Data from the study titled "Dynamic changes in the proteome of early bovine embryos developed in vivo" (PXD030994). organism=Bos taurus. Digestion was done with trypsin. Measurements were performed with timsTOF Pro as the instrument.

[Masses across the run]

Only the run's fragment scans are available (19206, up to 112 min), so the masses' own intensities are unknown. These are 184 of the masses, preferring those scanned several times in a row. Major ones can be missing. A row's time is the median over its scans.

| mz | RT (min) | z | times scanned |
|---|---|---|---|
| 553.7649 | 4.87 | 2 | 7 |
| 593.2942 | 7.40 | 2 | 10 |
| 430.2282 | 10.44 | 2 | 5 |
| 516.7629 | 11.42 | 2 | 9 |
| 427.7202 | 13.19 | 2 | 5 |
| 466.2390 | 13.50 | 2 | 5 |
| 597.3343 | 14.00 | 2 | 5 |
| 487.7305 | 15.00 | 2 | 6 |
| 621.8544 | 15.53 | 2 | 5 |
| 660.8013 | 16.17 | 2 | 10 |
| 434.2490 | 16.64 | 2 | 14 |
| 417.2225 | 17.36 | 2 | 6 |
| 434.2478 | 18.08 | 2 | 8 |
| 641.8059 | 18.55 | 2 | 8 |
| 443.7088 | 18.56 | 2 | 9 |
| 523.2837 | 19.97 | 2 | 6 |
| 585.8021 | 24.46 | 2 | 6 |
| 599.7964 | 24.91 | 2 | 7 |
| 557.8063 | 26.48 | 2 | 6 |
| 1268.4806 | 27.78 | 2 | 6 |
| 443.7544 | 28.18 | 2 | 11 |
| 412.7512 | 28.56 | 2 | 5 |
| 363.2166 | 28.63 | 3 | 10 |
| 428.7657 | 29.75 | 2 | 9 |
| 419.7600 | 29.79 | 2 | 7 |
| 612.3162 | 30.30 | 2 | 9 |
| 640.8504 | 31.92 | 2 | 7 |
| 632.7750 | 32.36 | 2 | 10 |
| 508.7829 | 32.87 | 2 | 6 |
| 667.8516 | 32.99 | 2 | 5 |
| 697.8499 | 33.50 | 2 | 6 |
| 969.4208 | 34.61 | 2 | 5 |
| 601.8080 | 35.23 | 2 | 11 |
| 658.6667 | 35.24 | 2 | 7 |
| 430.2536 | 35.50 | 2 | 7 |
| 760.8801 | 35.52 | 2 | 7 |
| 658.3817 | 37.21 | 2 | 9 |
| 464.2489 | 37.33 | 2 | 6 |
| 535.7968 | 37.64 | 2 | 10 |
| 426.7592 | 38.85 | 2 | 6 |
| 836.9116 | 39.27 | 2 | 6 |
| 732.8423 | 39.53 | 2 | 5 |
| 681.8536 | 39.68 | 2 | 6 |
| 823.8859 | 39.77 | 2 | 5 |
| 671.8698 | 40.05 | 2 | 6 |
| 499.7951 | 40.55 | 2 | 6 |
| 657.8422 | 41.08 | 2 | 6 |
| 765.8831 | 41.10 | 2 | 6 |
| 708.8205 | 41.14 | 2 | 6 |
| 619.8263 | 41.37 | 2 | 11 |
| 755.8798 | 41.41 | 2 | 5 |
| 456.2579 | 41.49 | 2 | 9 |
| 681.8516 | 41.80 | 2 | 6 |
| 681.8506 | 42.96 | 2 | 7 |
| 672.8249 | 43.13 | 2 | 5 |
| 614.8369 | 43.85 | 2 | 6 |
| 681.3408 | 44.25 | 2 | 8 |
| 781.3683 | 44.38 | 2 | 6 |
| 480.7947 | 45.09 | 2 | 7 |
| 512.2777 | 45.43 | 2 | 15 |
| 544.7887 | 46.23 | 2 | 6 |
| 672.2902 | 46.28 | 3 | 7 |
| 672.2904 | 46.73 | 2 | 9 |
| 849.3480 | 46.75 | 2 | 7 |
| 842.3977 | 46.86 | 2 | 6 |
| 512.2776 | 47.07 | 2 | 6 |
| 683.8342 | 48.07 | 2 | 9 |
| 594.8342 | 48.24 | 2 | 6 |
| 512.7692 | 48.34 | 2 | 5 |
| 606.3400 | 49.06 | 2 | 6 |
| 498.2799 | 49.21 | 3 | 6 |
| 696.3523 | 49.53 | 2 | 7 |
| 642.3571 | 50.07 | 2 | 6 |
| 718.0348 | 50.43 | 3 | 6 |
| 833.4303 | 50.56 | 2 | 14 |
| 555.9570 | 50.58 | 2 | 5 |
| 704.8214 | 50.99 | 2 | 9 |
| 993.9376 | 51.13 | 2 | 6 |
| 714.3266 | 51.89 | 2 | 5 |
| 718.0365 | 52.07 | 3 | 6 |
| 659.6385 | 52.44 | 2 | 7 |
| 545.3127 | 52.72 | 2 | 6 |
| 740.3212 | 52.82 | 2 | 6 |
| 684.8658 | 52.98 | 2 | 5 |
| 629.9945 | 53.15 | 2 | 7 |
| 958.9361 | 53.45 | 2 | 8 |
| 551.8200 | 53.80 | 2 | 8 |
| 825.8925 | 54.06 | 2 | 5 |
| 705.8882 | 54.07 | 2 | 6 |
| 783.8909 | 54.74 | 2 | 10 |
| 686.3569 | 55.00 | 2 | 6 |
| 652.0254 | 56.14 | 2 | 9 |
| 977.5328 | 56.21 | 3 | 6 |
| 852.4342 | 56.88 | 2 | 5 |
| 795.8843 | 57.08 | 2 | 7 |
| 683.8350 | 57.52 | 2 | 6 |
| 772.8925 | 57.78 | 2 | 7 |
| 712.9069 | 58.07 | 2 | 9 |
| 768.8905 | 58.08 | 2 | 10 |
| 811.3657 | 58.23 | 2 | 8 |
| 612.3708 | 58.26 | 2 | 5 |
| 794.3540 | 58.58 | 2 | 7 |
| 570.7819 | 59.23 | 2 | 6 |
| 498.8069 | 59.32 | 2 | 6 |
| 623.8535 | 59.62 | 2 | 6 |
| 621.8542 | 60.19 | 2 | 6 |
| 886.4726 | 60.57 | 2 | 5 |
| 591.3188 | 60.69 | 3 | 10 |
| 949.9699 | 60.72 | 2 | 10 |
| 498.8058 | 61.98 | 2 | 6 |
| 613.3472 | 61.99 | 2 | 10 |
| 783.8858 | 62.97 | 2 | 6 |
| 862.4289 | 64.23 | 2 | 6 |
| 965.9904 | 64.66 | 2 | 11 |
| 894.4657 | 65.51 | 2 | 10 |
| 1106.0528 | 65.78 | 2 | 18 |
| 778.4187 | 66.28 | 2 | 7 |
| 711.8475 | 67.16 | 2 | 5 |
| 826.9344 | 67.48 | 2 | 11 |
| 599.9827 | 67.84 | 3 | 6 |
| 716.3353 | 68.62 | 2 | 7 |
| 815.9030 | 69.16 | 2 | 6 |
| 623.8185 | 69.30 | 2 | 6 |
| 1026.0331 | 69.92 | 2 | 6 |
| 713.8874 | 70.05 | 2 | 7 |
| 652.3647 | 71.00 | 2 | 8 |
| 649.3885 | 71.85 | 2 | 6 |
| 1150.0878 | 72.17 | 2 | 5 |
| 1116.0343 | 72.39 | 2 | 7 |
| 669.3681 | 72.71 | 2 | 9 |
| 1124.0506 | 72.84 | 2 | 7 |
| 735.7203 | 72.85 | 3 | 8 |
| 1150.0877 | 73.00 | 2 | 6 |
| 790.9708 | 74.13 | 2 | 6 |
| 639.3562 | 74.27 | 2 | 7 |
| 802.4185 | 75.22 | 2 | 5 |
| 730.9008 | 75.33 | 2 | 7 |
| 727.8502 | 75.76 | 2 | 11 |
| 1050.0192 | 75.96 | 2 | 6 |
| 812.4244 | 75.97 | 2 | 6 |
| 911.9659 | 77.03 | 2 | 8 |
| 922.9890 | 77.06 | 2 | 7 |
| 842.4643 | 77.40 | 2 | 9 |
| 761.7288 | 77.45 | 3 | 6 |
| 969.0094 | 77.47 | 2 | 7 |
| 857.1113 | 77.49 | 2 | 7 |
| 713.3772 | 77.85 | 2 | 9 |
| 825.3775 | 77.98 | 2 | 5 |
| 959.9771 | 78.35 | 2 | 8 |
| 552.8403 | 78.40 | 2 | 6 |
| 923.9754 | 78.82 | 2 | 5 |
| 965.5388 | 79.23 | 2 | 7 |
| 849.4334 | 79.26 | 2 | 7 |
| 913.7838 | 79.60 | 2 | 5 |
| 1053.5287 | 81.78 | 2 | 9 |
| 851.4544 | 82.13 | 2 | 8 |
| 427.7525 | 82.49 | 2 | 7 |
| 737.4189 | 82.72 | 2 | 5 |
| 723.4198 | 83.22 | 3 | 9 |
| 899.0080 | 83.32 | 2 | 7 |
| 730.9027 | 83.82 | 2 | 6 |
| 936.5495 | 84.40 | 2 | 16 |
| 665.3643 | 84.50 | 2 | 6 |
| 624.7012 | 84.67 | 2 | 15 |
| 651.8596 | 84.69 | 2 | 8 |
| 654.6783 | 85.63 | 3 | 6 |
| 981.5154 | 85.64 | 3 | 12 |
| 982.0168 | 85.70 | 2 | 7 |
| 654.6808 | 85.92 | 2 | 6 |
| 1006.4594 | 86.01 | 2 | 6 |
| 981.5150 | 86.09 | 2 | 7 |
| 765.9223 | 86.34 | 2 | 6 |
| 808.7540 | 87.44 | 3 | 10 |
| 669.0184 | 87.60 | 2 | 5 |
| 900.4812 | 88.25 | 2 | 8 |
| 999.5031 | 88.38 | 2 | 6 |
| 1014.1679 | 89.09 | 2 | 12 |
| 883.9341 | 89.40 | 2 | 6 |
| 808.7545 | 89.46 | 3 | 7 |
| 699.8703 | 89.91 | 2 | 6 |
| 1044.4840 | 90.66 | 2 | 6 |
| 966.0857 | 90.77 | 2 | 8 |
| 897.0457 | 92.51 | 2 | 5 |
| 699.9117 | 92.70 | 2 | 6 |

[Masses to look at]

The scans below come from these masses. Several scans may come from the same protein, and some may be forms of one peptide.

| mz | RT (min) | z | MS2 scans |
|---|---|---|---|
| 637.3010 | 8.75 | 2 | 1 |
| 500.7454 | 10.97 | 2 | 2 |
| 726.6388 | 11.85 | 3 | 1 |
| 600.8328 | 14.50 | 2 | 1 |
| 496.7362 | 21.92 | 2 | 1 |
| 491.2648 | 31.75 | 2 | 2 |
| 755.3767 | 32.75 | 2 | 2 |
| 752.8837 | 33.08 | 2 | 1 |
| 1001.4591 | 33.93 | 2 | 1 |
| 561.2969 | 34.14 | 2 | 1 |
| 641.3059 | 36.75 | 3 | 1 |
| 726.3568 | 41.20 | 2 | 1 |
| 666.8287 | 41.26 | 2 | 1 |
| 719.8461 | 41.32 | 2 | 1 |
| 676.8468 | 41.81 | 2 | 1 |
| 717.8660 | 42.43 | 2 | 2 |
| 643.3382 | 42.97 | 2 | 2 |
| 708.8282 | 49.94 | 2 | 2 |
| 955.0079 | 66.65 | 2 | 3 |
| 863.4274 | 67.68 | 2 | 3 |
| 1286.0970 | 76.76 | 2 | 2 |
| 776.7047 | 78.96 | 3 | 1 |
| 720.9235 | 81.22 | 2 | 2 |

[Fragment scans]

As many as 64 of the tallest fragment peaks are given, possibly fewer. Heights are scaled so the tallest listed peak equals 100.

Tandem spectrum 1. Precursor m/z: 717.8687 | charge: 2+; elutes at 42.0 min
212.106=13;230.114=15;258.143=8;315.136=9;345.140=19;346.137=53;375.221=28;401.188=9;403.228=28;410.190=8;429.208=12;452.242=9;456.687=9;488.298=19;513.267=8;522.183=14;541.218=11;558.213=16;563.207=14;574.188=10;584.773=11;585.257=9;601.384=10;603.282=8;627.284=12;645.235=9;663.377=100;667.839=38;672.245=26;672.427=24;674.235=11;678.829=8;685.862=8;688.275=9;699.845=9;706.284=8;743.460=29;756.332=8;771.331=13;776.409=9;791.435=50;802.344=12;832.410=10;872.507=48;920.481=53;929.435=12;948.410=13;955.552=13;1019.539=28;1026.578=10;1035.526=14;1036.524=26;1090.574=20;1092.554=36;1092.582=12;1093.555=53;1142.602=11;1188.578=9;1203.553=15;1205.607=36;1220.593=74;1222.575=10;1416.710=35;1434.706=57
Sequence: TQDAM(ox)EAALLVEK (0.90)
Annotation:
212.106=13 b2-H2O;230.114=15 b2;258.143=8 y2-H2O;315.136=9 none;345.140=19 b3;346.137=53 none;375.221=28 y3;401.188=9 none;403.228=28 none;410.190=8 none;429.208=12 none;452.242=9 none;456.687=9 none;488.298=19 y4;513.267=8 none;522.183=14 none;541.218=11 none;558.213=16 none;563.207=14 b5;574.188=10 none;584.773=11 none;585.257=9 none;601.384=10 y5;603.282=8 none;627.284=12 none;645.235=9 none;663.377=100 none;667.839=38 none;672.245=26 none;672.427=24 y6;674.235=11 b6-H2O;678.829=8 none;685.862=8 p-CH4SO 2+;688.275=9 none;699.845=9 none;706.284=8 none;743.460=29 y7;756.332=8 none;771.331=13 none;776.409=9 none;791.435=50 none;802.344=12 none;832.410=10 none;872.507=48 y8;920.481=53 none;929.435=12 none;948.410=13 none;955.552=13 none;1019.539=28 y9;1026.578=10 y10-CH4SO;1035.526=14 none;1036.524=26 none;1090.574=20 y10;1092.554=36 none;1092.582=12 none;1093.555=53 none;1142.602=11 none;1188.578=9 y11-NH3;1203.553=15 none;1205.607=36 y11;1220.593=74 none;1222.575=10 none;1416.710=35 none;1434.706=57 p

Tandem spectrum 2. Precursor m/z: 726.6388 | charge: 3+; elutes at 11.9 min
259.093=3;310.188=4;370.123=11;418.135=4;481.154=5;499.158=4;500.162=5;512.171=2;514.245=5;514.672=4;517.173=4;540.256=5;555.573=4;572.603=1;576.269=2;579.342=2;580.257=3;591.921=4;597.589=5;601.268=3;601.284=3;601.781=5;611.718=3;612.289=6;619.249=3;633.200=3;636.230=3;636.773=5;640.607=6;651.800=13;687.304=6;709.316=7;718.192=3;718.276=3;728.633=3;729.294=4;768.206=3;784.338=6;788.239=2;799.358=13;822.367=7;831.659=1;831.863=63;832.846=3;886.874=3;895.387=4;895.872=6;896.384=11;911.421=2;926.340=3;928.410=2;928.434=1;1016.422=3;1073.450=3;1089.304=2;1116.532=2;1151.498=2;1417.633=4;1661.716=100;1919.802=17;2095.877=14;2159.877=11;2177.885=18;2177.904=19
Sequence: EEEEPM(ox)DTSSVNHTEHYK (0.90)
Annotation:
259.093=3 b2;310.188=4 none;370.123=11 b3-H2O;418.135=4 none;481.154=5 none;499.158=4 b4-H2O;500.162=5 none;512.171=2 none;514.245=5 y8 2+;514.672=4 none;517.173=4 b4;540.256=5 none;555.573=4 none;572.603=1 none;576.269=2 y4;579.342=2 none;580.257=3 none;591.921=4 none;597.589=5 y15 3+;601.268=3 none;601.284=3 y10 2+;601.781=5 none;611.718=3 none;612.289=6 none;619.249=3 none;633.200=3 none;636.230=3 none;636.773=5 none;640.607=6 y16 3+;651.800=13 y11 2+;687.304=6 none;709.316=7 y12 2+;718.192=3 none;718.276=3 none;728.633=3 none;729.294=4 none;768.206=3 none;784.338=6 none;788.239=2 none;799.358=13 none;822.367=7 y14-H2O 2+;831.659=1 none;831.863=63 none;832.846=3 none;886.874=3 y15-H2O 2+;895.387=4 none;895.872=6 y15 2+;896.384=11 none;911.421=2 none;926.340=3 b16-NH3 2+;928.410=2 none;928.434=1 y7;1016.422=3 y17-NH3 2+;1073.450=3 none;1089.304=2 none;1116.532=2 none;1151.498=2 none;1417.633=4 y12;1661.716=100 y14;1919.802=17 y16;2095.877=14 none;2159.877=11 none;2177.885=18 p;2177.904=19 none

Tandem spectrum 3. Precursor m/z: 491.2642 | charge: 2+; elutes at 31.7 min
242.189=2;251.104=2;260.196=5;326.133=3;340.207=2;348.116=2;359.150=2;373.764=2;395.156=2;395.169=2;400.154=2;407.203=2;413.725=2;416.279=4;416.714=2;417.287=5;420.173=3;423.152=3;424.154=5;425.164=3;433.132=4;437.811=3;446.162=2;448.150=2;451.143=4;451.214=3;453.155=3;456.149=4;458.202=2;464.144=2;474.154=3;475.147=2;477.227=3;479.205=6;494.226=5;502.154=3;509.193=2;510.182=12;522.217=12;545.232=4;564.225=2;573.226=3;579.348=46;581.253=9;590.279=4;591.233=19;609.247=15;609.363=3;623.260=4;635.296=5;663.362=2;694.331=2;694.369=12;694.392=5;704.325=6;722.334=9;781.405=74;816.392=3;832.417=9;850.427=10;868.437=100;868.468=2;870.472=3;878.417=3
Sequence: LSSDYGVLK (0.99)
Annotation:
242.189=2 none;251.104=2 none;260.196=5 y2;326.133=3 none;340.207=2 none;348.116=2 none;359.150=2 none;373.764=2 none;395.156=2 none;395.169=2 none;400.154=2 none;407.203=2 none;413.725=2 none;416.279=4 y4;416.714=2 none;417.287=5 none;420.173=3 none;423.152=3 internal-SDYG;424.154=5 none;425.164=3 none;433.132=4 none;437.811=3 none;446.162=2 none;448.150=2 none;451.143=4 none;451.214=3 none;453.155=3 none;456.149=4 none;458.202=2 none;464.144=2 none;474.154=3 none;475.147=2 none;477.227=3 none;479.205=6 none;494.226=5 none;502.154=3 none;509.193=2 none;510.182=12 none;522.217=12 none;545.232=4 none;564.225=2 none;573.226=3 none;579.348=46 y5;581.253=9 none;590.279=4 none;591.233=19 none;609.247=15 none;609.363=3 none;623.260=4 b6;635.296=5 none;663.362=2 none;694.331=2 none;694.369=12 y6;694.392=5 none;704.325=6 b7-H2O;722.334=9 b7;781.405=74 y7;816.392=3 none;832.417=9 none;850.427=10 y8-H2O;868.437=100 y8;868.468=2 none;870.472=3 none;878.417=3 none

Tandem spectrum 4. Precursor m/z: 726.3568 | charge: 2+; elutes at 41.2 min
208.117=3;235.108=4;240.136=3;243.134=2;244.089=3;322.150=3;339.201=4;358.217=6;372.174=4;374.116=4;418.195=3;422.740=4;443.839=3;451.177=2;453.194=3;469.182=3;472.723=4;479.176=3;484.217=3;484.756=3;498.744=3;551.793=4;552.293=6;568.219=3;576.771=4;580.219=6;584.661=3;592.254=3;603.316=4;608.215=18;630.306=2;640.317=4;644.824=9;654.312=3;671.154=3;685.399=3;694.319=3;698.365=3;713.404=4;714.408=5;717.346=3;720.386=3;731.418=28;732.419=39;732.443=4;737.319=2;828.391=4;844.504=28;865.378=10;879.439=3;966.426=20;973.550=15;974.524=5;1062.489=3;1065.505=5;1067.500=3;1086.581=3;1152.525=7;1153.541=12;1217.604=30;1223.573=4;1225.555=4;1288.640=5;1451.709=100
Sequence: YADEEIPRSPFK (0.99)
Annotation:
208.117=3 none;235.108=4 b2;240.136=3 none;243.134=2 none;244.089=3 none;322.150=3 none;339.201=4 none;358.217=6 none;372.174=4 internal-EEI;374.116=4 internal-DEE;418.195=3 none;422.740=4 none;443.839=3 none;451.177=2 a4;453.194=3 none;469.182=3 none;472.723=4 none;479.176=3 b4;484.217=3 none;484.756=3 none;498.744=3 none;551.793=4 y9 2+;552.293=6 y9 2+ iso1;568.219=3 none;576.771=4 none;580.219=6 a5;584.661=3 none;592.254=3 none;603.316=4 none;608.215=18 b5;630.306=2 none;640.317=4 none;644.824=9 y11 2+;654.312=3 none;671.154=3 none;685.399=3 none;694.319=3 none;698.365=3 none;713.404=4 y6-H2O;714.408=5 none;717.346=3 p-H2O 2+;720.386=3 none;731.418=28 y6;732.419=39 none;732.443=4 none;737.319=2 none;828.391=4 none;844.504=28 y7;865.378=10 none;879.439=3 none;966.426=20 none;973.550=15 y8;974.524=5 none;1062.489=3 none;1065.505=5 none;1067.500=3 none;1086.581=3 none;1152.525=7 none;1153.541=12 none;1217.604=30 y10;1223.573=4 none;1225.555=4 none;1288.640=5 y11;1451.709=100 p

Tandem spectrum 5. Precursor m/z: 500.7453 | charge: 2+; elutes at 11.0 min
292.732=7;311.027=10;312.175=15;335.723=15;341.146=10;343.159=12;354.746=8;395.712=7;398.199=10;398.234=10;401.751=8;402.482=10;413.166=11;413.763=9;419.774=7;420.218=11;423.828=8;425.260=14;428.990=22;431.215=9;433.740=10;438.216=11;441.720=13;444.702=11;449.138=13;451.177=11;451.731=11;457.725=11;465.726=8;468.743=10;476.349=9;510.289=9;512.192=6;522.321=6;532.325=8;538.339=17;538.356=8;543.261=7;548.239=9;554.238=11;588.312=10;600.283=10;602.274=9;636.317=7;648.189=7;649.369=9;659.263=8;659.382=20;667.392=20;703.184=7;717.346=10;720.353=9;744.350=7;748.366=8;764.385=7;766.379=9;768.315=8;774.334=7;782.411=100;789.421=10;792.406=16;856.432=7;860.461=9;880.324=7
Sequence: AM(ox)DELLHR (0.99)
Annotation:
292.732=7 none;311.027=10 none;312.175=15 y2;335.723=15 none;341.146=10 none;343.159=12 none;354.746=8 none;395.712=7 none;398.199=10 none;398.234=10 none;401.751=8 none;402.482=10 none;413.166=11 none;413.763=9 none;419.774=7 none;420.218=11 none;423.828=8 none;425.260=14 y3;428.990=22 none;431.215=9 none;433.740=10 none;438.216=11 none;441.720=13 none;444.702=11 none;449.138=13 none;451.177=11 none;451.731=11 none;457.725=11 none;465.726=8 none;468.743=10 p-CH4SO 2+;476.349=9 none;510.289=9 none;512.192=6 none;522.321=6 none;532.325=8 none;538.339=17 y4;538.356=8 none;543.261=7 none;548.239=9 none;554.238=11 none;588.312=10 none;600.283=10 none;602.274=9 none;636.317=7 none;648.189=7 none;649.369=9 y5-H2O;659.263=8 none;659.382=20 none;667.392=20 y5;703.184=7 none;717.346=10 none;720.353=9 none;744.350=7 none;748.366=8 none;764.385=7 none;766.379=9 none;768.315=8 none;774.334=7 none;782.411=100 y6;789.421=10 none;792.406=16 none;856.432=7 none;860.461=9 none;880.324=7 none

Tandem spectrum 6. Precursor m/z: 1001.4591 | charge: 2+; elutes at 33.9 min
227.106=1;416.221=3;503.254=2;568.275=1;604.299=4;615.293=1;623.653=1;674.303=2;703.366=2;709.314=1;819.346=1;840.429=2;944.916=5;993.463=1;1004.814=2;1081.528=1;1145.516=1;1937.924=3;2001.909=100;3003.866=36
Sequence: IPEIDSSDM(ox)SAHVTSPSGR (0.90)
Annotation:
227.106=1 none;416.221=3 y4;503.254=2 y5;568.275=1 none;604.299=4 y6;615.293=1 none;623.653=1 none;674.303=2 y13 2+;703.366=2 y7;709.314=1 none;819.346=1 none;840.429=2 y8;944.916=5 y18 2+;993.463=1 none;1004.814=2 none;1081.528=1 y11-CH4SO;1145.516=1 y11;1937.924=3 none;2001.909=100 p;3003.866=36 none

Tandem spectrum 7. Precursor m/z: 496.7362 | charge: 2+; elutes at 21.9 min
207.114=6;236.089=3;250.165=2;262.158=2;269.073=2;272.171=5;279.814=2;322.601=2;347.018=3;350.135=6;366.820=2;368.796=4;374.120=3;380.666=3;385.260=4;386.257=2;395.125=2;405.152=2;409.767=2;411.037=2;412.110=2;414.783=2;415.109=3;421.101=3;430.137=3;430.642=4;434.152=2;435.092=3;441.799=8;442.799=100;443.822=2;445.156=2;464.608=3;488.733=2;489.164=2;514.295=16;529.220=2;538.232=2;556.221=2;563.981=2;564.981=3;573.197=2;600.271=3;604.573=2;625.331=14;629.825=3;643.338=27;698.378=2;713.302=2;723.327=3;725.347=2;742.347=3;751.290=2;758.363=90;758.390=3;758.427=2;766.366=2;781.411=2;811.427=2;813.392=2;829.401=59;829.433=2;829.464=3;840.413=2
Against scan 4, the neutral mass is about 459.24 Da lighter. Moved by the same mass: that scan's y6 to 272.171 (y2 here), y7 to 385.260 (y3 here), y10 to 758.363 (y6 here), y11 to 829.401 (y7 here).
Sequence: YADEEIPR (0.99)
Annotation:
207.114=6 a2;236.089=3 none;250.165=2 none;262.158=2 none;269.073=2 none;272.171=5 y2;279.814=2 none;322.601=2 none;347.018=3 none;350.135=6 b3;366.820=2 none;368.796=4 none;374.120=3 internal-DEE;380.666=3 none;385.260=4 y3;386.257=2 none;395.125=2 none;405.152=2 none;409.767=2 none;411.037=2 none;412.110=2 none;414.783=2 none;415.109=3 none;421.101=3 none;430.137=3 none;430.642=4 none;434.152=2 none;435.092=3 none;441.799=8 none;442.799=100 none;443.822=2 none;445.156=2 internal-ADEE;464.608=3 none;488.733=2 none;489.164=2 none;514.295=16 y4;529.220=2 none;538.232=2 none;556.221=2 none;563.981=2 none;564.981=3 none;573.197=2 none;600.271=3 none;604.573=2 none;625.331=14 y5-H2O;629.825=3 none;643.338=27 y5;698.378=2 none;713.302=2 none;723.327=3 none;725.347=2 none;742.347=3 none;751.290=2 none;758.363=90 y6;758.390=3 none;758.427=2 none;766.366=2 none;781.411=2 none;811.427=2 none;813.392=2 none;829.401=59 y7;829.433=2 none;829.464=3 none;840.413=2 none

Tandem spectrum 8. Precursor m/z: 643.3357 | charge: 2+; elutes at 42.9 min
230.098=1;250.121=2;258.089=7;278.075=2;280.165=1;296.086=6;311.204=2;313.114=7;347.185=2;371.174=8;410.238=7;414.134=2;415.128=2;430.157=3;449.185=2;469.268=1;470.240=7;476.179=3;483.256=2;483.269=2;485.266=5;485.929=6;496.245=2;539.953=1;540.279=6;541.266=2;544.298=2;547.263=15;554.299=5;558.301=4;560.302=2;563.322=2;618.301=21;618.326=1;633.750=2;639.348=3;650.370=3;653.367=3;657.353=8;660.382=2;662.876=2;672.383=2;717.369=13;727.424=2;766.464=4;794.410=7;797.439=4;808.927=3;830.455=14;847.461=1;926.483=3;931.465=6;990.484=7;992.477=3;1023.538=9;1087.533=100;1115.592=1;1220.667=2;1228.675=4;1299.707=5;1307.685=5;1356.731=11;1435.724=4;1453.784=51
Sequence: VVPC(cam)LVAPM(ox)AGR (0.99)
Annotation:
230.098=1 none;250.121=2 none;258.089=7 internal-PC(cam);278.075=2 none;280.165=1 none;296.086=6 none;311.204=2 none;313.114=7 none;347.185=2 none;371.174=8 internal-PC(cam)L;410.238=7 none;414.134=2 none;415.128=2 none;430.157=3 none;449.185=2 none;469.268=1 none;470.240=7 internal-VPC(cam)L;476.179=3 none;483.256=2 none;483.269=2 y5-CH4SO;485.266=5 none;485.929=6 none;496.245=2 none;539.953=1 none;540.279=6 none;541.266=2 none;544.298=2 none;547.263=15 y5;554.299=5 y6-CH4SO;558.301=4 none;560.302=2 none;563.322=2 none;618.301=21 y6;618.326=1 none;633.750=2 none;639.348=3 none;650.370=3 b6-H2O;653.367=3 y7-CH4SO;657.353=8 none;660.382=2 none;662.876=2 none;672.383=2 none;717.369=13 y7;727.424=2 none;766.464=4 none;794.410=7 none;797.439=4 none;808.927=3 none;830.455=14 y8;847.461=1 none;926.483=3 y9-CH4SO;931.465=6 none;990.484=7 y9;992.477=3 none;1023.538=9 y10-CH4SO;1087.533=100 y10;1115.592=1 none;1220.667=2 none;1228.675=4 none;1299.707=5 none;1307.685=5 none;1356.731=11 none;1435.724=4 none;1453.784=51 none

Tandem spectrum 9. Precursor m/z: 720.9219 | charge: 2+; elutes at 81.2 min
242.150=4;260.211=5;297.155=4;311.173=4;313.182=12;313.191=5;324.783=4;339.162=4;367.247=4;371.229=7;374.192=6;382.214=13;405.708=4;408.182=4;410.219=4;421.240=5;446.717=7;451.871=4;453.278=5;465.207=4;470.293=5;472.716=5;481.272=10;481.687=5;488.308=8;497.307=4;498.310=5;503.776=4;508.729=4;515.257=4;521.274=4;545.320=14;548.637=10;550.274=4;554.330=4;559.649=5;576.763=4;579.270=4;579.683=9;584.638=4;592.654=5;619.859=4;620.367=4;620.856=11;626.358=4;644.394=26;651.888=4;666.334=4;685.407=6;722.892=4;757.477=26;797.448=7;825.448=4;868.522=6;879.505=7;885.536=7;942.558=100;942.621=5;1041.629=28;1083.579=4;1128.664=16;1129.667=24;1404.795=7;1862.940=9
Sequence: ALQSVGQIVGEVLK (0.99)
Annotation:
242.150=4 internal-LQ;260.211=5 none;297.155=4 none;311.173=4 none;313.182=12 none;313.191=5 b3;324.783=4 none;339.162=4 none;367.247=4 none;371.229=7 none;374.192=6 none;382.214=13 b4-H2O;405.708=4 none;408.182=4 none;410.219=4 none;421.240=5 none;446.717=7 none;451.871=4 none;453.278=5 none;465.207=4 none;470.293=5 y4-H2O;472.716=5 none;481.272=10 b5-H2O;481.687=5 none;488.308=8 y4;497.307=4 none;498.310=5 none;503.776=4 none;508.729=4 none;515.257=4 none;521.274=4 none;545.320=14 y5;548.637=10 none;550.274=4 none;554.330=4 none;559.649=5 none;576.763=4 none;579.270=4 none;579.683=9 none;584.638=4 none;592.654=5 none;619.859=4 y12-H2O 2+;620.367=4 none;620.856=11 none;626.358=4 none;644.394=26 y6;651.888=4 none;666.334=4 none;685.407=6 y13 2+;722.892=4 none;757.477=26 y7;797.448=7 b8;825.448=4 none;868.522=6 y8-NH3;879.505=7 b9-NH3;885.536=7 y8;942.558=100 y9;942.621=5 none;1041.629=28 y10;1083.579=4 none;1128.664=16 y11;1129.667=24 none;1404.795=7 none;1862.940=9 none

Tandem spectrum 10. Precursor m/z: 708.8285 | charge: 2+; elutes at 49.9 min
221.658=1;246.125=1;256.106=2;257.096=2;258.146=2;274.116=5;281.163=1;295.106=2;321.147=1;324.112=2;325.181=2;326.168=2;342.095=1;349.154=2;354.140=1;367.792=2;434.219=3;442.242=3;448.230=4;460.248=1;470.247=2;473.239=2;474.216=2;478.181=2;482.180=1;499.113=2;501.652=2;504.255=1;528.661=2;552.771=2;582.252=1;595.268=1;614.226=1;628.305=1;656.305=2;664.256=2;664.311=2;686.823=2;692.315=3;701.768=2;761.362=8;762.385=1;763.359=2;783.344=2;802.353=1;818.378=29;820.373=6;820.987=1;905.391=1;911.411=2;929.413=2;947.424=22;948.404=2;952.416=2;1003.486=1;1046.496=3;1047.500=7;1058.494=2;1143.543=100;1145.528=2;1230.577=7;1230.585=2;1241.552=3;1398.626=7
Sequence: WSPVEGPTDIC(cam)R (0.99)
Annotation:
221.658=1 none;246.125=1 a2;256.106=2 b2-H2O;257.096=2 none;258.146=2 none;274.116=5 b2;281.163=1 none;295.106=2 none;321.147=1 none;324.112=2 none;325.181=2 none;326.168=2 internal-PVE;342.095=1 none;349.154=2 none;354.140=1 none;367.792=2 none;434.219=3 none;442.242=3 a4;448.230=4 y3;460.248=1 none;470.247=2 b4;473.239=2 none;474.216=2 y8 2+;478.181=2 none;482.180=1 none;499.113=2 none;501.652=2 none;504.255=1 none;528.661=2 none;552.771=2 none;582.252=1 none;595.268=1 none;614.226=1 none;628.305=1 a6;656.305=2 b6;664.256=2 none;664.311=2 y5;686.823=2 none;692.315=3 none;701.768=2 none;761.362=8 y6;762.385=1 none;763.359=2 none;783.344=2 none;802.353=1 none;818.378=29 y7;820.373=6 none;820.987=1 none;905.391=1 none;911.411=2 none;929.413=2 y8-H2O;947.424=22 y8;948.404=2 none;952.416=2 none;1003.486=1 none;1046.496=3 y9;1047.500=7 none;1058.494=2 none;1143.543=100 y10;1145.528=2 none;1230.577=7 y11;1230.585=2 none;1241.552=3 none;1398.626=7 none

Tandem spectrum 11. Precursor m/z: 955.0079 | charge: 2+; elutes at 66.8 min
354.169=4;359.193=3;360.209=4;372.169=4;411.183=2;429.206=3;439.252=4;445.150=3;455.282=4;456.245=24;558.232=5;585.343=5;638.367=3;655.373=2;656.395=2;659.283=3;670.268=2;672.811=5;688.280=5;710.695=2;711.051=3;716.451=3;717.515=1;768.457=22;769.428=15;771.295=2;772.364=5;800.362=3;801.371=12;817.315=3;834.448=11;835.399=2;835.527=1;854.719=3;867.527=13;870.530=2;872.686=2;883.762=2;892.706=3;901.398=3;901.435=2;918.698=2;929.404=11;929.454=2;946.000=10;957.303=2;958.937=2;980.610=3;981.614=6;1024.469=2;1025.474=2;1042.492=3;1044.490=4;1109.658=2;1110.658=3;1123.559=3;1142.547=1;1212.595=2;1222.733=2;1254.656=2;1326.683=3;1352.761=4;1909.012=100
Sequence: EIEGEEIEIVLAKPPDK (0.99)
Annotation:
354.169=4 b3-H2O;359.193=3 y3;360.209=4 none;372.169=4 none;411.183=2 b4-H2O;429.206=3 none;439.252=4 none;445.150=3 none;455.282=4 internal-IEIV;456.245=24 y4;558.232=5 b5;585.343=5 none;638.367=3 none;655.373=2 y6;656.395=2 none;659.283=3 none;670.268=2 none;672.811=5 none;688.280=5 none;710.695=2 none;711.051=3 none;716.451=3 none;717.515=1 none;768.457=22 y7;769.428=15 y14 2+;771.295=2 none;772.364=5 a7;800.362=3 b7;801.371=12 none;817.315=3 none;834.448=11 none;835.399=2 none;835.527=1 none;854.719=3 none;867.527=13 y8;870.530=2 none;872.686=2 none;883.762=2 none;892.706=3 none;901.398=3 none;901.435=2 none;918.698=2 none;929.404=11 b8;929.454=2 none;946.000=10 p-H2O 2+;957.303=2 none;958.937=2 none;980.610=3 y9;981.614=6 none;1024.469=2 b9-H2O;1025.474=2 none;1042.492=3 b9;1044.490=4 none;1109.658=2 y10;1110.658=3 none;1123.559=3 b10-H2O;1142.547=1 none;1212.595=2 none;1222.733=2 y11;1254.656=2 b11;1326.683=3 none;1352.761=4 none;1909.012=100 p

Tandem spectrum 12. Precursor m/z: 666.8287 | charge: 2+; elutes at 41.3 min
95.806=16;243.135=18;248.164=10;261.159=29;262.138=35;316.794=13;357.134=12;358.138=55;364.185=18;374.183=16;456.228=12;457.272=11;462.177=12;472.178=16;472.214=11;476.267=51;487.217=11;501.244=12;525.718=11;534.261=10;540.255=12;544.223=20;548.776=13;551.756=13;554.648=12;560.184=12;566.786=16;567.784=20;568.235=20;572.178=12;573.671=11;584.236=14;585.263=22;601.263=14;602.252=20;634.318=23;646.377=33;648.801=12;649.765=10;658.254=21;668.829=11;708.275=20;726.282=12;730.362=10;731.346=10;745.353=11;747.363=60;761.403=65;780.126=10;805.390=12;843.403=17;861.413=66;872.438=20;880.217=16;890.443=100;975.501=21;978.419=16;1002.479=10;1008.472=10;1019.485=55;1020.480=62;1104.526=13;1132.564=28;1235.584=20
Sequence: EALEEDGIITDK (0.99)
Annotation:
95.806=16 none;243.135=18 none;248.164=10 none;261.159=29 none;262.138=35 y2;316.794=13 none;357.134=12 none;358.138=55 none;364.185=18 none;374.183=16 none;456.228=12 none;457.272=11 none;462.177=12 none;472.178=16 none;472.214=11 none;476.267=51 y4;487.217=11 none;501.244=12 y9-H2O 2+;525.718=11 none;534.261=10 none;540.255=12 none;544.223=20 none;548.776=13 none;551.756=13 none;554.648=12 none;560.184=12 none;566.786=16 y10 2+;567.784=20 none;568.235=20 none;572.178=12 none;573.671=11 none;584.236=14 none;585.263=22 none;601.263=14 none;602.252=20 none;634.318=23 none;646.377=33 y6;648.801=12 none;649.765=10 none;658.254=21 none;668.829=11 none;708.275=20 none;726.282=12 b7-H2O;730.362=10 none;731.346=10 none;745.353=11 none;747.363=60 none;761.403=65 y7;780.126=10 none;805.390=12 none;843.403=17 none;861.413=66 none;872.438=20 y8-H2O;880.217=16 none;890.443=100 y8;975.501=21 none;978.419=16 none;1002.479=10 y9-NH3;1008.472=10 none;1019.485=55 y9;1020.480=62 y9 iso1;1104.526=13 none;1132.564=28 y10;1235.584=20 none

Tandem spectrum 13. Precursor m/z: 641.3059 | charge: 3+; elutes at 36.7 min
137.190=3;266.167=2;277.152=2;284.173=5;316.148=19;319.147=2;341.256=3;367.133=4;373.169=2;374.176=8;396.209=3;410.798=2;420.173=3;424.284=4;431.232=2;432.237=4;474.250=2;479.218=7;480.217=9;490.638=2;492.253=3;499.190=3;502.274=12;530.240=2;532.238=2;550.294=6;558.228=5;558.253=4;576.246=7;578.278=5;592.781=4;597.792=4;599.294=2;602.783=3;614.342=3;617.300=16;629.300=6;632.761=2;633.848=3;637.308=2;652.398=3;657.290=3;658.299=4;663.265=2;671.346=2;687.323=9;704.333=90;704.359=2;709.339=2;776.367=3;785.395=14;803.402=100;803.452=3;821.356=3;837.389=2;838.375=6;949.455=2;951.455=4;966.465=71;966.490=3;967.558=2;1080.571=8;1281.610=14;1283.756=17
Sequence: none found

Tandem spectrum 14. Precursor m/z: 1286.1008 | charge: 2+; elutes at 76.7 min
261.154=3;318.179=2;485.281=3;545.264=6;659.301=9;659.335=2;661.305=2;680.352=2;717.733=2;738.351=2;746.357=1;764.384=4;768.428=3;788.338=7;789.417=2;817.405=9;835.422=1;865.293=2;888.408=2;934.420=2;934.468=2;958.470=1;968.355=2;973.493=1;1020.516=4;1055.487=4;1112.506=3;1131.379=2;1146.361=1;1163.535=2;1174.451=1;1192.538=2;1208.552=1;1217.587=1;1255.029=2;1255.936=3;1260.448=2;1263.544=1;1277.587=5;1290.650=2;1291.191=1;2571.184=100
Sequence: FTVDTISAGQGDVM(ox)VFVEDPEGNK (0.90)
Annotation:
261.154=3 y2;318.179=2 y3;485.281=3 none;545.264=6 none;659.301=9 y6;659.335=2 b6-H2O;661.305=2 none;680.352=2 none;717.733=2 none;738.351=2 none;746.357=1 none;764.384=4 b7;768.428=3 none;788.338=7 y7;789.417=2 none;817.405=9 b8-H2O;835.422=1 b8;865.293=2 none;888.408=2 none;934.420=2 none;934.468=2 none;958.470=1 none;968.355=2 none;973.493=1 none;1020.516=4 b10;1055.487=4 none;1112.506=3 y21 2+;1131.379=2 none;1146.361=1 none;1163.535=2 none;1174.451=1 none;1192.538=2 b12;1208.552=1 none;1217.587=1 none;1255.029=2 none;1255.936=3 none;1260.448=2 none;1263.544=1 y11-NH3;1277.587=5 p-NH3 2+;1290.650=2 none;1291.191=1 none;2571.184=100 p

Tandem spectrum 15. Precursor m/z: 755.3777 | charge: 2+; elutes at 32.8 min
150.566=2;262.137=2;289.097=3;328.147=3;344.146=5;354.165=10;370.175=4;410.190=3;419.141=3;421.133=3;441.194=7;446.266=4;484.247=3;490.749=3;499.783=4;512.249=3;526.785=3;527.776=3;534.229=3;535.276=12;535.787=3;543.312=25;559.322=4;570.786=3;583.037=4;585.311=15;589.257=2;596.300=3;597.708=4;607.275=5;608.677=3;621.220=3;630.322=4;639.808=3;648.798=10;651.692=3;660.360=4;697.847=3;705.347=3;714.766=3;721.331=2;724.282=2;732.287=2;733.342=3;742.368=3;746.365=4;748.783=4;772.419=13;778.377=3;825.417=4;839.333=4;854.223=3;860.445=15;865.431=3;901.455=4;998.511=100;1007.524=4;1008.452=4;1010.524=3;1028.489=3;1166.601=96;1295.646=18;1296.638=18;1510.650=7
Sequence: DVEPAPETQPGLEK (0.99)
Annotation:
150.566=2 none;262.137=2 none;289.097=3 none;328.147=3 internal-PET;344.146=5 b3;354.165=10 none;370.175=4 none;410.190=3 none;419.141=3 none;421.133=3 none;441.194=7 b4;446.266=4 y4;484.247=3 none;490.749=3 y9-H2O 2+;499.783=4 none;512.249=3 none;526.785=3 none;527.776=3 none;534.229=3 none;535.276=12 y10 2+;535.787=3 none;543.312=25 y5;559.322=4 none;570.786=3 none;583.037=4 none;585.311=15 none;589.257=2 none;596.300=3 none;597.708=4 none;607.275=5 none;608.677=3 none;621.220=3 none;630.322=4 none;639.808=3 y12-NH3 2+;648.798=10 none;651.692=3 none;660.360=4 none;697.847=3 none;705.347=3 none;714.766=3 none;721.331=2 none;724.282=2 none;732.287=2 none;733.342=3 none;742.368=3 none;746.365=4 p-H2O 2+;748.783=4 none;772.419=13 y7;778.377=3 none;825.417=4 none;839.333=4 none;854.223=3 none;860.445=15 none;865.431=3 none;901.455=4 y8;998.511=100 y9;1007.524=4 none;1008.452=4 none;1010.524=3 none;1028.489=3 none;1166.601=96 y11;1295.646=18 y12;1296.638=18 y12 iso1;1510.650=7 none

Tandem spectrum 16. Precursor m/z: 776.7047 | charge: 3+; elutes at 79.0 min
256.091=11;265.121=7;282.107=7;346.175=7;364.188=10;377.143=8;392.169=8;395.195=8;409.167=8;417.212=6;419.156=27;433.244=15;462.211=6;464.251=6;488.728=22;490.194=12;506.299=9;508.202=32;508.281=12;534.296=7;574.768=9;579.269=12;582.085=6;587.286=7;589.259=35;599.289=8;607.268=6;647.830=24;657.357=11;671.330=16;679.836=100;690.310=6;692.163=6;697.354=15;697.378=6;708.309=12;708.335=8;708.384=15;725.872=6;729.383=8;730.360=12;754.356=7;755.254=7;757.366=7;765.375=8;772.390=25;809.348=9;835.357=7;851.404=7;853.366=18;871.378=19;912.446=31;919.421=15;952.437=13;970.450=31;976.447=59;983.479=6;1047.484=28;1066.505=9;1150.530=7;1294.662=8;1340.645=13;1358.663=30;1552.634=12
Sequence: DGTYAVTYVPLTAGM(ox)YTLTM(ox)K (0.99)
Annotation:
256.091=11 b3-H2O;265.121=7 none;282.107=7 none;346.175=7 internal-VTY-H2O;364.188=10 internal-VTY;377.143=8 none;392.169=8 none;395.195=8 y3;409.167=8 none;417.212=6 none;419.156=27 b4-H2O;433.244=15 none;462.211=6 none;464.251=6 none;488.728=22 y8 2+;490.194=12 b5-H2O;506.299=9 none;508.202=32 b5;508.281=12 y4;534.296=7 none;574.768=9 y10 2+;579.269=12 none;582.085=6 none;587.286=7 internal-PLTAGM(ox);589.259=35 b6-H2O;599.289=8 none;607.268=6 b6;647.830=24 none;657.357=11 none;671.330=16 y12-NH3 2+;679.836=100 y12 2+;690.310=6 b7-H2O;692.163=6 none;697.354=15 none;697.378=6 none;708.309=12 b7;708.335=8 none;708.384=15 none;725.872=6 none;729.383=8 none;730.360=12 none;754.356=7 none;755.254=7 none;757.366=7 none;765.375=8 none;772.390=25 y6;809.348=9 none;835.357=7 none;851.404=7 none;853.366=18 b8-H2O;871.378=19 b8;912.446=31 y8-CH4SO;919.421=15 y7;952.437=13 b9-H2O;970.450=31 b9;976.447=59 y8;983.479=6 y9-CH4SO;1047.484=28 y9;1066.505=9 none;1150.530=7 none;1294.662=8 y12-CH4SO;1340.645=13 y12-H2O;1358.663=30 y12;1552.634=12 none

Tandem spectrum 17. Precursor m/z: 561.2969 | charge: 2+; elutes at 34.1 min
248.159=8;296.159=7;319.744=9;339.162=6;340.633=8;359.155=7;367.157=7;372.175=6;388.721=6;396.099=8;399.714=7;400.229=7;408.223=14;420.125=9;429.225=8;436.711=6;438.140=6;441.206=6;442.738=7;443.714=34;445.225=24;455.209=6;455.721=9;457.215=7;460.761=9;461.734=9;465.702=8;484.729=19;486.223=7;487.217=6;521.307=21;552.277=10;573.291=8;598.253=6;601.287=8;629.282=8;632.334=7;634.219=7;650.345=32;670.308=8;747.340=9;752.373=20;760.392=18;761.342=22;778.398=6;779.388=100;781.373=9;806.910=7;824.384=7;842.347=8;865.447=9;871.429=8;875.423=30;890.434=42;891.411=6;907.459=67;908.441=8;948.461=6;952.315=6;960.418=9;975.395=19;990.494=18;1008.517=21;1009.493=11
Sequence: LTQEEINFK (0.99)
Annotation:
248.159=8 none;296.159=7 none;319.744=9 none;339.162=6 none;340.633=8 none;359.155=7 internal-TQE;367.157=7 none;372.175=6 internal-EEI;388.721=6 none;396.099=8 none;399.714=7 none;400.229=7 none;408.223=14 y3;420.125=9 none;429.225=8 none;436.711=6 none;438.140=6 none;441.206=6 none;442.738=7 none;443.714=34 none;445.225=24 y7-H2O 2+;455.209=6 b4-NH3;455.721=9 none;457.215=7 none;460.761=9 none;461.734=9 none;465.702=8 none;484.729=19 none;486.223=7 none;487.217=6 none;521.307=21 y4;552.277=10 none;573.291=8 none;598.253=6 none;601.287=8 b5;629.282=8 none;632.334=7 y5-H2O;634.219=7 none;650.345=32 y5;670.308=8 none;747.340=9 none;752.373=20 none;760.392=18 none;761.342=22 none;778.398=6 none;779.388=100 y6;781.373=9 none;806.910=7 none;824.384=7 none;842.347=8 none;865.447=9 none;871.429=8 none;875.423=30 none;890.434=42 y7-NH3;891.411=6 none;907.459=67 y7;908.441=8 none;948.461=6 none;952.315=6 none;960.418=9 none;975.395=19 none;990.494=18 y8-H2O;1008.517=21 y8;1009.493=11 none

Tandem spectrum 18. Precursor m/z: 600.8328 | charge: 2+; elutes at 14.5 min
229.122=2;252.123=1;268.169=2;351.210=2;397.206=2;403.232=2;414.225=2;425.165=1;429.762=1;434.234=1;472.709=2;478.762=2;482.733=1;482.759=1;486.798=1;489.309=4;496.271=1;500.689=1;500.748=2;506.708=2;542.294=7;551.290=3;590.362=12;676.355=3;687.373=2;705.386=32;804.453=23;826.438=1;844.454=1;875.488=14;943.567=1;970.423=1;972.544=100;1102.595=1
Sequence: VEPAVDTSRVK (0.99)
Annotation:
229.122=2 b2;252.123=1 none;268.169=2 none;351.210=2 none;397.206=2 b4;403.232=2 none;414.225=2 none;425.165=1 none;429.762=1 none;434.234=1 none;472.709=2 none;478.762=2 none;482.733=1 none;482.759=1 none;486.798=1 none;489.309=4 y4;496.271=1 b5;500.689=1 none;500.748=2 none;506.708=2 none;542.294=7 y10-H2O 2+;551.290=3 y10 2+;590.362=12 y5;676.355=3 none;687.373=2 y6-H2O;705.386=32 y6;804.453=23 y7;826.438=1 none;844.454=1 none;875.488=14 y8;943.567=1 none;970.423=1 none;972.544=100 y9;1102.595=1 none

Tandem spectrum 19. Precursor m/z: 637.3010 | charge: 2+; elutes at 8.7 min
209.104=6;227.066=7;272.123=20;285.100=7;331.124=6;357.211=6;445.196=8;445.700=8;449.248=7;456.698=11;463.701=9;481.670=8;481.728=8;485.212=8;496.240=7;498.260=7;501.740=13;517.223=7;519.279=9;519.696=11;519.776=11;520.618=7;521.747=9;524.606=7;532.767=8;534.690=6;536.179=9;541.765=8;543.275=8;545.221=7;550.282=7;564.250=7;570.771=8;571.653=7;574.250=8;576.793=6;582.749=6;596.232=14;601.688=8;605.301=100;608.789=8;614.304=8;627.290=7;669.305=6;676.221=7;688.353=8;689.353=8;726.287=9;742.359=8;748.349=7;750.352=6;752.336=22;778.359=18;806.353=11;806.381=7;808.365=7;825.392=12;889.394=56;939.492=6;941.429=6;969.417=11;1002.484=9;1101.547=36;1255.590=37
Sequence: GDVLHM(ox)HYTGK (0.99)
Annotation:
209.104=6 none;227.066=7 none;272.123=20 b3;285.100=7 internal-HM(ox);331.124=6 none;357.211=6 none;445.196=8 y7 2+;445.700=8 y7 2+ iso1;449.248=7 none;456.698=11 none;463.701=9 none;481.670=8 none;481.728=8 none;485.212=8 b8 2+;496.240=7 none;498.260=7 none;501.740=13 y8 2+;517.223=7 none;519.279=9 none;519.696=11 none;519.776=11 none;520.618=7 none;521.747=9 none;524.606=7 none;532.767=8 none;534.690=6 none;536.179=9 none;541.765=8 none;543.275=8 none;545.221=7 none;550.282=7 none;564.250=7 b10 2+;570.771=8 none;571.653=7 none;574.250=8 none;576.793=6 y10-CH4SO 2+;582.749=6 none;596.232=14 none;601.688=8 none;605.301=100 y5;608.789=8 y10 2+;614.304=8 none;627.290=7 none;669.305=6 b6;676.221=7 none;688.353=8 none;689.353=8 none;726.287=9 none;742.359=8 b7-CH4SO;748.349=7 none;750.352=6 none;752.336=22 y6;778.359=18 a7;806.353=11 b7;806.381=7 none;808.365=7 none;825.392=12 y7-CH4SO;889.394=56 y7;939.492=6 none;941.429=6 a8;969.417=11 b8;1002.484=9 y8;1101.547=36 y9;1255.590=37 none

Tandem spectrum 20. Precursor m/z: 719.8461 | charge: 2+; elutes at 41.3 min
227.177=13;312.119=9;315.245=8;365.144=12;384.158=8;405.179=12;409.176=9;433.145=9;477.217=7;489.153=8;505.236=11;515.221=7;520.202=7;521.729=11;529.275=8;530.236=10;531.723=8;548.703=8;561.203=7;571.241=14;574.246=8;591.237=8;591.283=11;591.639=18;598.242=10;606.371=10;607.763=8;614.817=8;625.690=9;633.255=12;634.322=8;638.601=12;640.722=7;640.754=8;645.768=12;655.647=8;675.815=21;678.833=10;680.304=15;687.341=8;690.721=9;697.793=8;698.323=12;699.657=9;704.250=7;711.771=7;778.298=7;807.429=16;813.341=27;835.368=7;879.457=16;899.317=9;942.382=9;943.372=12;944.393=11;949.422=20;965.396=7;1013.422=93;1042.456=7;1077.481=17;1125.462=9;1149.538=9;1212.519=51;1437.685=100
Sequence: LLAQAEDFEQM(ox)K (0.99)
Annotation:
227.177=13 b2;312.119=9 none;315.245=8 none;365.144=12 none;384.158=8 none;405.179=12 y3-NH3;409.176=9 none;433.145=9 none;477.217=7 none;489.153=8 none;505.236=11 none;515.221=7 none;520.202=7 internal-DFEQ;521.729=11 none;529.275=8 none;530.236=10 none;531.723=8 none;548.703=8 none;561.203=7 none;571.241=14 y9 2+;574.246=8 none;591.237=8 none;591.283=11 none;591.639=18 none;598.242=10 y10-NH3 2+;606.371=10 none;607.763=8 none;614.817=8 none;625.690=9 none;633.255=12 none;634.322=8 y5-CH4SO;638.601=12 none;640.722=7 none;640.754=8 none;645.768=12 none;655.647=8 none;675.815=21 none;678.833=10 none;680.304=15 y5-H2O;687.341=8 none;690.721=9 none;697.793=8 none;698.323=12 y5;699.657=9 none;704.250=7 none;711.771=7 none;778.298=7 none;807.429=16 none;813.341=27 y6;835.368=7 none;879.457=16 none;899.317=9 none;942.382=9 y7;943.372=12 none;944.393=11 none;949.422=20 y8-CH4SO;965.396=7 none;1013.422=93 y8;1042.456=7 none;1077.481=17 y9-CH4SO;1125.462=9 none;1149.538=9 none;1212.519=51 y10;1437.685=100 none

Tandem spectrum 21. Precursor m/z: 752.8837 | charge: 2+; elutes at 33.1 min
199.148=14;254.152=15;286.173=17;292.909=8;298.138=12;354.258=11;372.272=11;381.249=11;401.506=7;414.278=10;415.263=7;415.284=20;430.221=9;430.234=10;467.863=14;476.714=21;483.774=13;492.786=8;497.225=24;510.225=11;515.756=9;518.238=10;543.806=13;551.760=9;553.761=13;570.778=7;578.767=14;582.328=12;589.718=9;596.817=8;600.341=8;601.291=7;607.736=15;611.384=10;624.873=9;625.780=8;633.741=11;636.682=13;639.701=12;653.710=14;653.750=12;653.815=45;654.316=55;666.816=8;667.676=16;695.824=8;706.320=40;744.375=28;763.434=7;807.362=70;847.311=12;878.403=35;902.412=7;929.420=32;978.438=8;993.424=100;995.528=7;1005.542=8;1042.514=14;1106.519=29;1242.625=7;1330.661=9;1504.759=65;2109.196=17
Sequence: VVSLLDATSTM(ox)HSK (0.99)
Annotation:
199.148=14 b2;254.152=15 none;286.173=17 b3;292.909=8 none;298.138=12 none;354.258=11 none;372.272=11 none;381.249=11 b4-H2O;401.506=7 none;414.278=10 none;415.263=7 none;415.284=20 none;430.221=9 none;430.234=10 none;467.863=14 none;476.714=21 none;483.774=13 none;492.786=8 none;497.225=24 y9 2+;510.225=11 none;515.756=9 none;518.238=10 y4;543.806=13 none;551.760=9 none;553.761=13 y10 2+;570.778=7 none;578.767=14 none;582.328=12 none;589.718=9 none;596.817=8 none;600.341=8 none;601.291=7 y11-H2O 2+;607.736=15 none;611.384=10 none;624.873=9 none;625.780=8 none;633.741=11 none;636.682=13 none;639.701=12 none;653.710=14 none;653.750=12 none;653.815=45 y12 2+;654.316=55 y12 2+ iso1;666.816=8 none;667.676=16 none;695.824=8 none;706.320=40 y6;744.375=28 p-NH3 2+;763.434=7 none;807.362=70 y7;847.311=12 none;878.403=35 y8;902.412=7 none;929.420=32 none;978.438=8 none;993.424=100 y9;995.528=7 none;1005.542=8 none;1042.514=14 y10-CH4SO;1106.519=29 y10;1242.625=7 y12-CH4SO;1330.661=9 none;1504.759=65 p;2109.196=17 none

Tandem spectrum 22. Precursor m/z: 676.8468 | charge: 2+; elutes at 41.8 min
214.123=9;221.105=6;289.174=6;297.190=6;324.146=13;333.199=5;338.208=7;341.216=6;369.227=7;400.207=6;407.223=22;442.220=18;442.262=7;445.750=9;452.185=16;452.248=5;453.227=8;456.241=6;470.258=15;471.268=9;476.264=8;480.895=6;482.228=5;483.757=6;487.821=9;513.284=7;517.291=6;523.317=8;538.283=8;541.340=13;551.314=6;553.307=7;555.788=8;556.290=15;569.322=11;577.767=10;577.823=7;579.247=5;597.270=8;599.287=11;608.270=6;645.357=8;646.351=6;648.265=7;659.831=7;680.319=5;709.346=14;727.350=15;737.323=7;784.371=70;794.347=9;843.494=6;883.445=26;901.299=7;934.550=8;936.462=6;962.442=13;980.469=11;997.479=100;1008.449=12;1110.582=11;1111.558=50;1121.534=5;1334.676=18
Sequence: ELLNVGQEHWK (0.99)
Annotation:
214.123=9 none;221.105=6 none;289.174=6 none;297.190=6 none;324.146=13 internal-HW;333.199=5 none;338.208=7 b3-H2O;341.216=6 internal-LLN;369.227=7 none;400.207=6 none;407.223=22 none;442.220=18 y7 2+;442.262=7 a4;445.750=9 none;452.185=16 internal-GQEH;452.248=5 b4-H2O;453.227=8 b4-NH3;456.241=6 none;470.258=15 b4;471.268=9 none;476.264=8 none;480.895=6 none;482.228=5 none;483.757=6 none;487.821=9 none;513.284=7 none;517.291=6 none;523.317=8 none;538.283=8 none;541.340=13 none;551.314=6 b5-H2O;553.307=7 none;555.788=8 y9 2+;556.290=15 none;569.322=11 b5;577.767=10 none;577.823=7 none;579.247=5 none;597.270=8 none;599.287=11 y4;608.270=6 none;645.357=8 none;646.351=6 none;648.265=7 none;659.831=7 none;680.319=5 none;709.346=14 y5-H2O;727.350=15 y5;737.323=7 none;784.371=70 y6;794.347=9 none;843.494=6 none;883.445=26 b8;901.299=7 none;934.550=8 none;936.462=6 none;962.442=13 none;980.469=11 y8-NH3;997.479=100 y8;1008.449=12 none;1110.582=11 y9;1111.558=50 none;1121.534=5 none;1334.676=18 none

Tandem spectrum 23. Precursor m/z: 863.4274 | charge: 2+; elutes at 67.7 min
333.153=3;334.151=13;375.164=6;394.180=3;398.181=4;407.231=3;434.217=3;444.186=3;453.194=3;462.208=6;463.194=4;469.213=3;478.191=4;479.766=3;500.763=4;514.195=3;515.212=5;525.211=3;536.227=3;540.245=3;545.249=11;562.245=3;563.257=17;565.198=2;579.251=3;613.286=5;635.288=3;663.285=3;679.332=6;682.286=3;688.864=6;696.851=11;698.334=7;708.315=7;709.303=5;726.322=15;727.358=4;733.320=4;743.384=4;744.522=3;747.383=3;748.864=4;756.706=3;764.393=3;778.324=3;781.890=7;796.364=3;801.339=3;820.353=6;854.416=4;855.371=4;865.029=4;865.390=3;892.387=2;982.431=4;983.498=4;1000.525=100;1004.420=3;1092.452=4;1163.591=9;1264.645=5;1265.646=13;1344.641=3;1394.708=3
Sequence: FWQTYPSAEEVLQK (0.90)
Annotation:
333.153=3 none;334.151=13 b2;375.164=6 none;394.180=3 none;398.181=4 none;407.231=3 none;434.217=3 a3;444.186=3 none;453.194=3 none;462.208=6 b3;463.194=4 none;469.213=3 none;478.191=4 none;479.766=3 none;500.763=4 y9 2+;514.195=3 none;515.212=5 none;525.211=3 none;536.227=3 none;540.245=3 none;545.249=11 b4-H2O;562.245=3 none;563.257=17 b4;565.198=2 none;579.251=3 internal-WQTY;613.286=5 none;635.288=3 none;663.285=3 none;679.332=6 none;682.286=3 none;688.864=6 none;696.851=11 y12 2+;698.334=7 none;708.315=7 b5-H2O;709.303=5 b5-NH3;726.322=15 b5;727.358=4 none;733.320=4 none;743.384=4 none;744.522=3 none;747.383=3 none;748.864=4 none;756.706=3 none;764.393=3 none;778.324=3 none;781.890=7 none;796.364=3 none;801.339=3 none;820.353=6 none;854.416=4 p-H2O 2+;855.371=4 none;865.029=4 none;865.390=3 none;892.387=2 b7-H2O;982.431=4 none;983.498=4 y9-NH3;1000.525=100 y9;1004.420=3 none;1092.452=4 b9-H2O;1163.591=9 y10;1264.645=5 y11;1265.646=13 none;1344.641=3 none;1394.708=3 none

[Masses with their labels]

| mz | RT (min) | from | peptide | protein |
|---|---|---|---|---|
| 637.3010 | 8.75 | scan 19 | GDVLHM(ox)HYTGK | FKBP2 |
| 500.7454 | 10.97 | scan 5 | AM(ox)DELLHR | MLYCD |
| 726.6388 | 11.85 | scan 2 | EEEEPM(ox)DTSSVNHTEHYK | HNRNPR |
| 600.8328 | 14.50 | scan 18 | VEPAVDTSRVK | FLNB |
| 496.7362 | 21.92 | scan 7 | YADEEIPR | FLNB |
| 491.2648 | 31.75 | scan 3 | LSSDYGVLK | PRDX2 |
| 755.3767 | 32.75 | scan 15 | DVEPAPETQPGLEK | FAM169A |
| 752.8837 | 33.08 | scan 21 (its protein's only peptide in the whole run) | VVSLLDATSTM(ox)HSK | RHPN2 (rests on one peptide) |
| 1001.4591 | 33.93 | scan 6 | IPEIDSSDM(ox)SAHVTSPSGR | FLNB |
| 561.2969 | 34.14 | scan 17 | LTQEEINFK | SMC4 |
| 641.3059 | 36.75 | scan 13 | unassigned | - |
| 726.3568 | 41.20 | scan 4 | YADEEIPRSPFK | FLNB |
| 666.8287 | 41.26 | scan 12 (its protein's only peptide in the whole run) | EALEEDGIITDK | PBK (rests on one peptide) |
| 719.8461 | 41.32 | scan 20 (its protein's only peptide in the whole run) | LLAQAEDFEQM(ox)K | ATP6V0D2 (rests on one peptide) |
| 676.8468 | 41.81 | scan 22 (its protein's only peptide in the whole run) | ELLNVGQEHWK | SNX9 (rests on one peptide) |
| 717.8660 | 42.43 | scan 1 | TQDAM(ox)EAALLVEK | FTL |
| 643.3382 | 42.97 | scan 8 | VVPC(cam)LVAPM(ox)AGR | FLNB |
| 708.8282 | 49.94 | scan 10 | WSPVEGPTDIC(cam)R | ZP3 |
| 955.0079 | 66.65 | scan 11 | EIEGEEIEIVLAKPPDK | HNRNPR |
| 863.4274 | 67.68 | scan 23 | FWQTYPSAEEVLQK | UBA6 |
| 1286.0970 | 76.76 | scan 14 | FTVDTISAGQGDVM(ox)VFVEDPEGNK | FLNB |
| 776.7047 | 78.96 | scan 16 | DGTYAVTYVPLTAGM(ox)YTLTM(ox)K | FLNB |
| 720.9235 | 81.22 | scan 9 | ALQSVGQIVGEVLK | PSMC6 |

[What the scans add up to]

- Scans 2 and 11: 2 peptides of Heterogeneous nuclear ribonucleoprotein R (HNRNPR, A0A3Q1NB36). These scans cover residues 27-44 and 411-427 of its 641 residues.
- Scans 4, 6, 7, 8, 14, 16 and 18: 7 peptides of Filamin B (FLNB, E1BKX7). These scans cover residues 277-300, 988-999, 1187-1207, 1222-1232, 1528-1539 and 2152-2170 of its 2633 residues.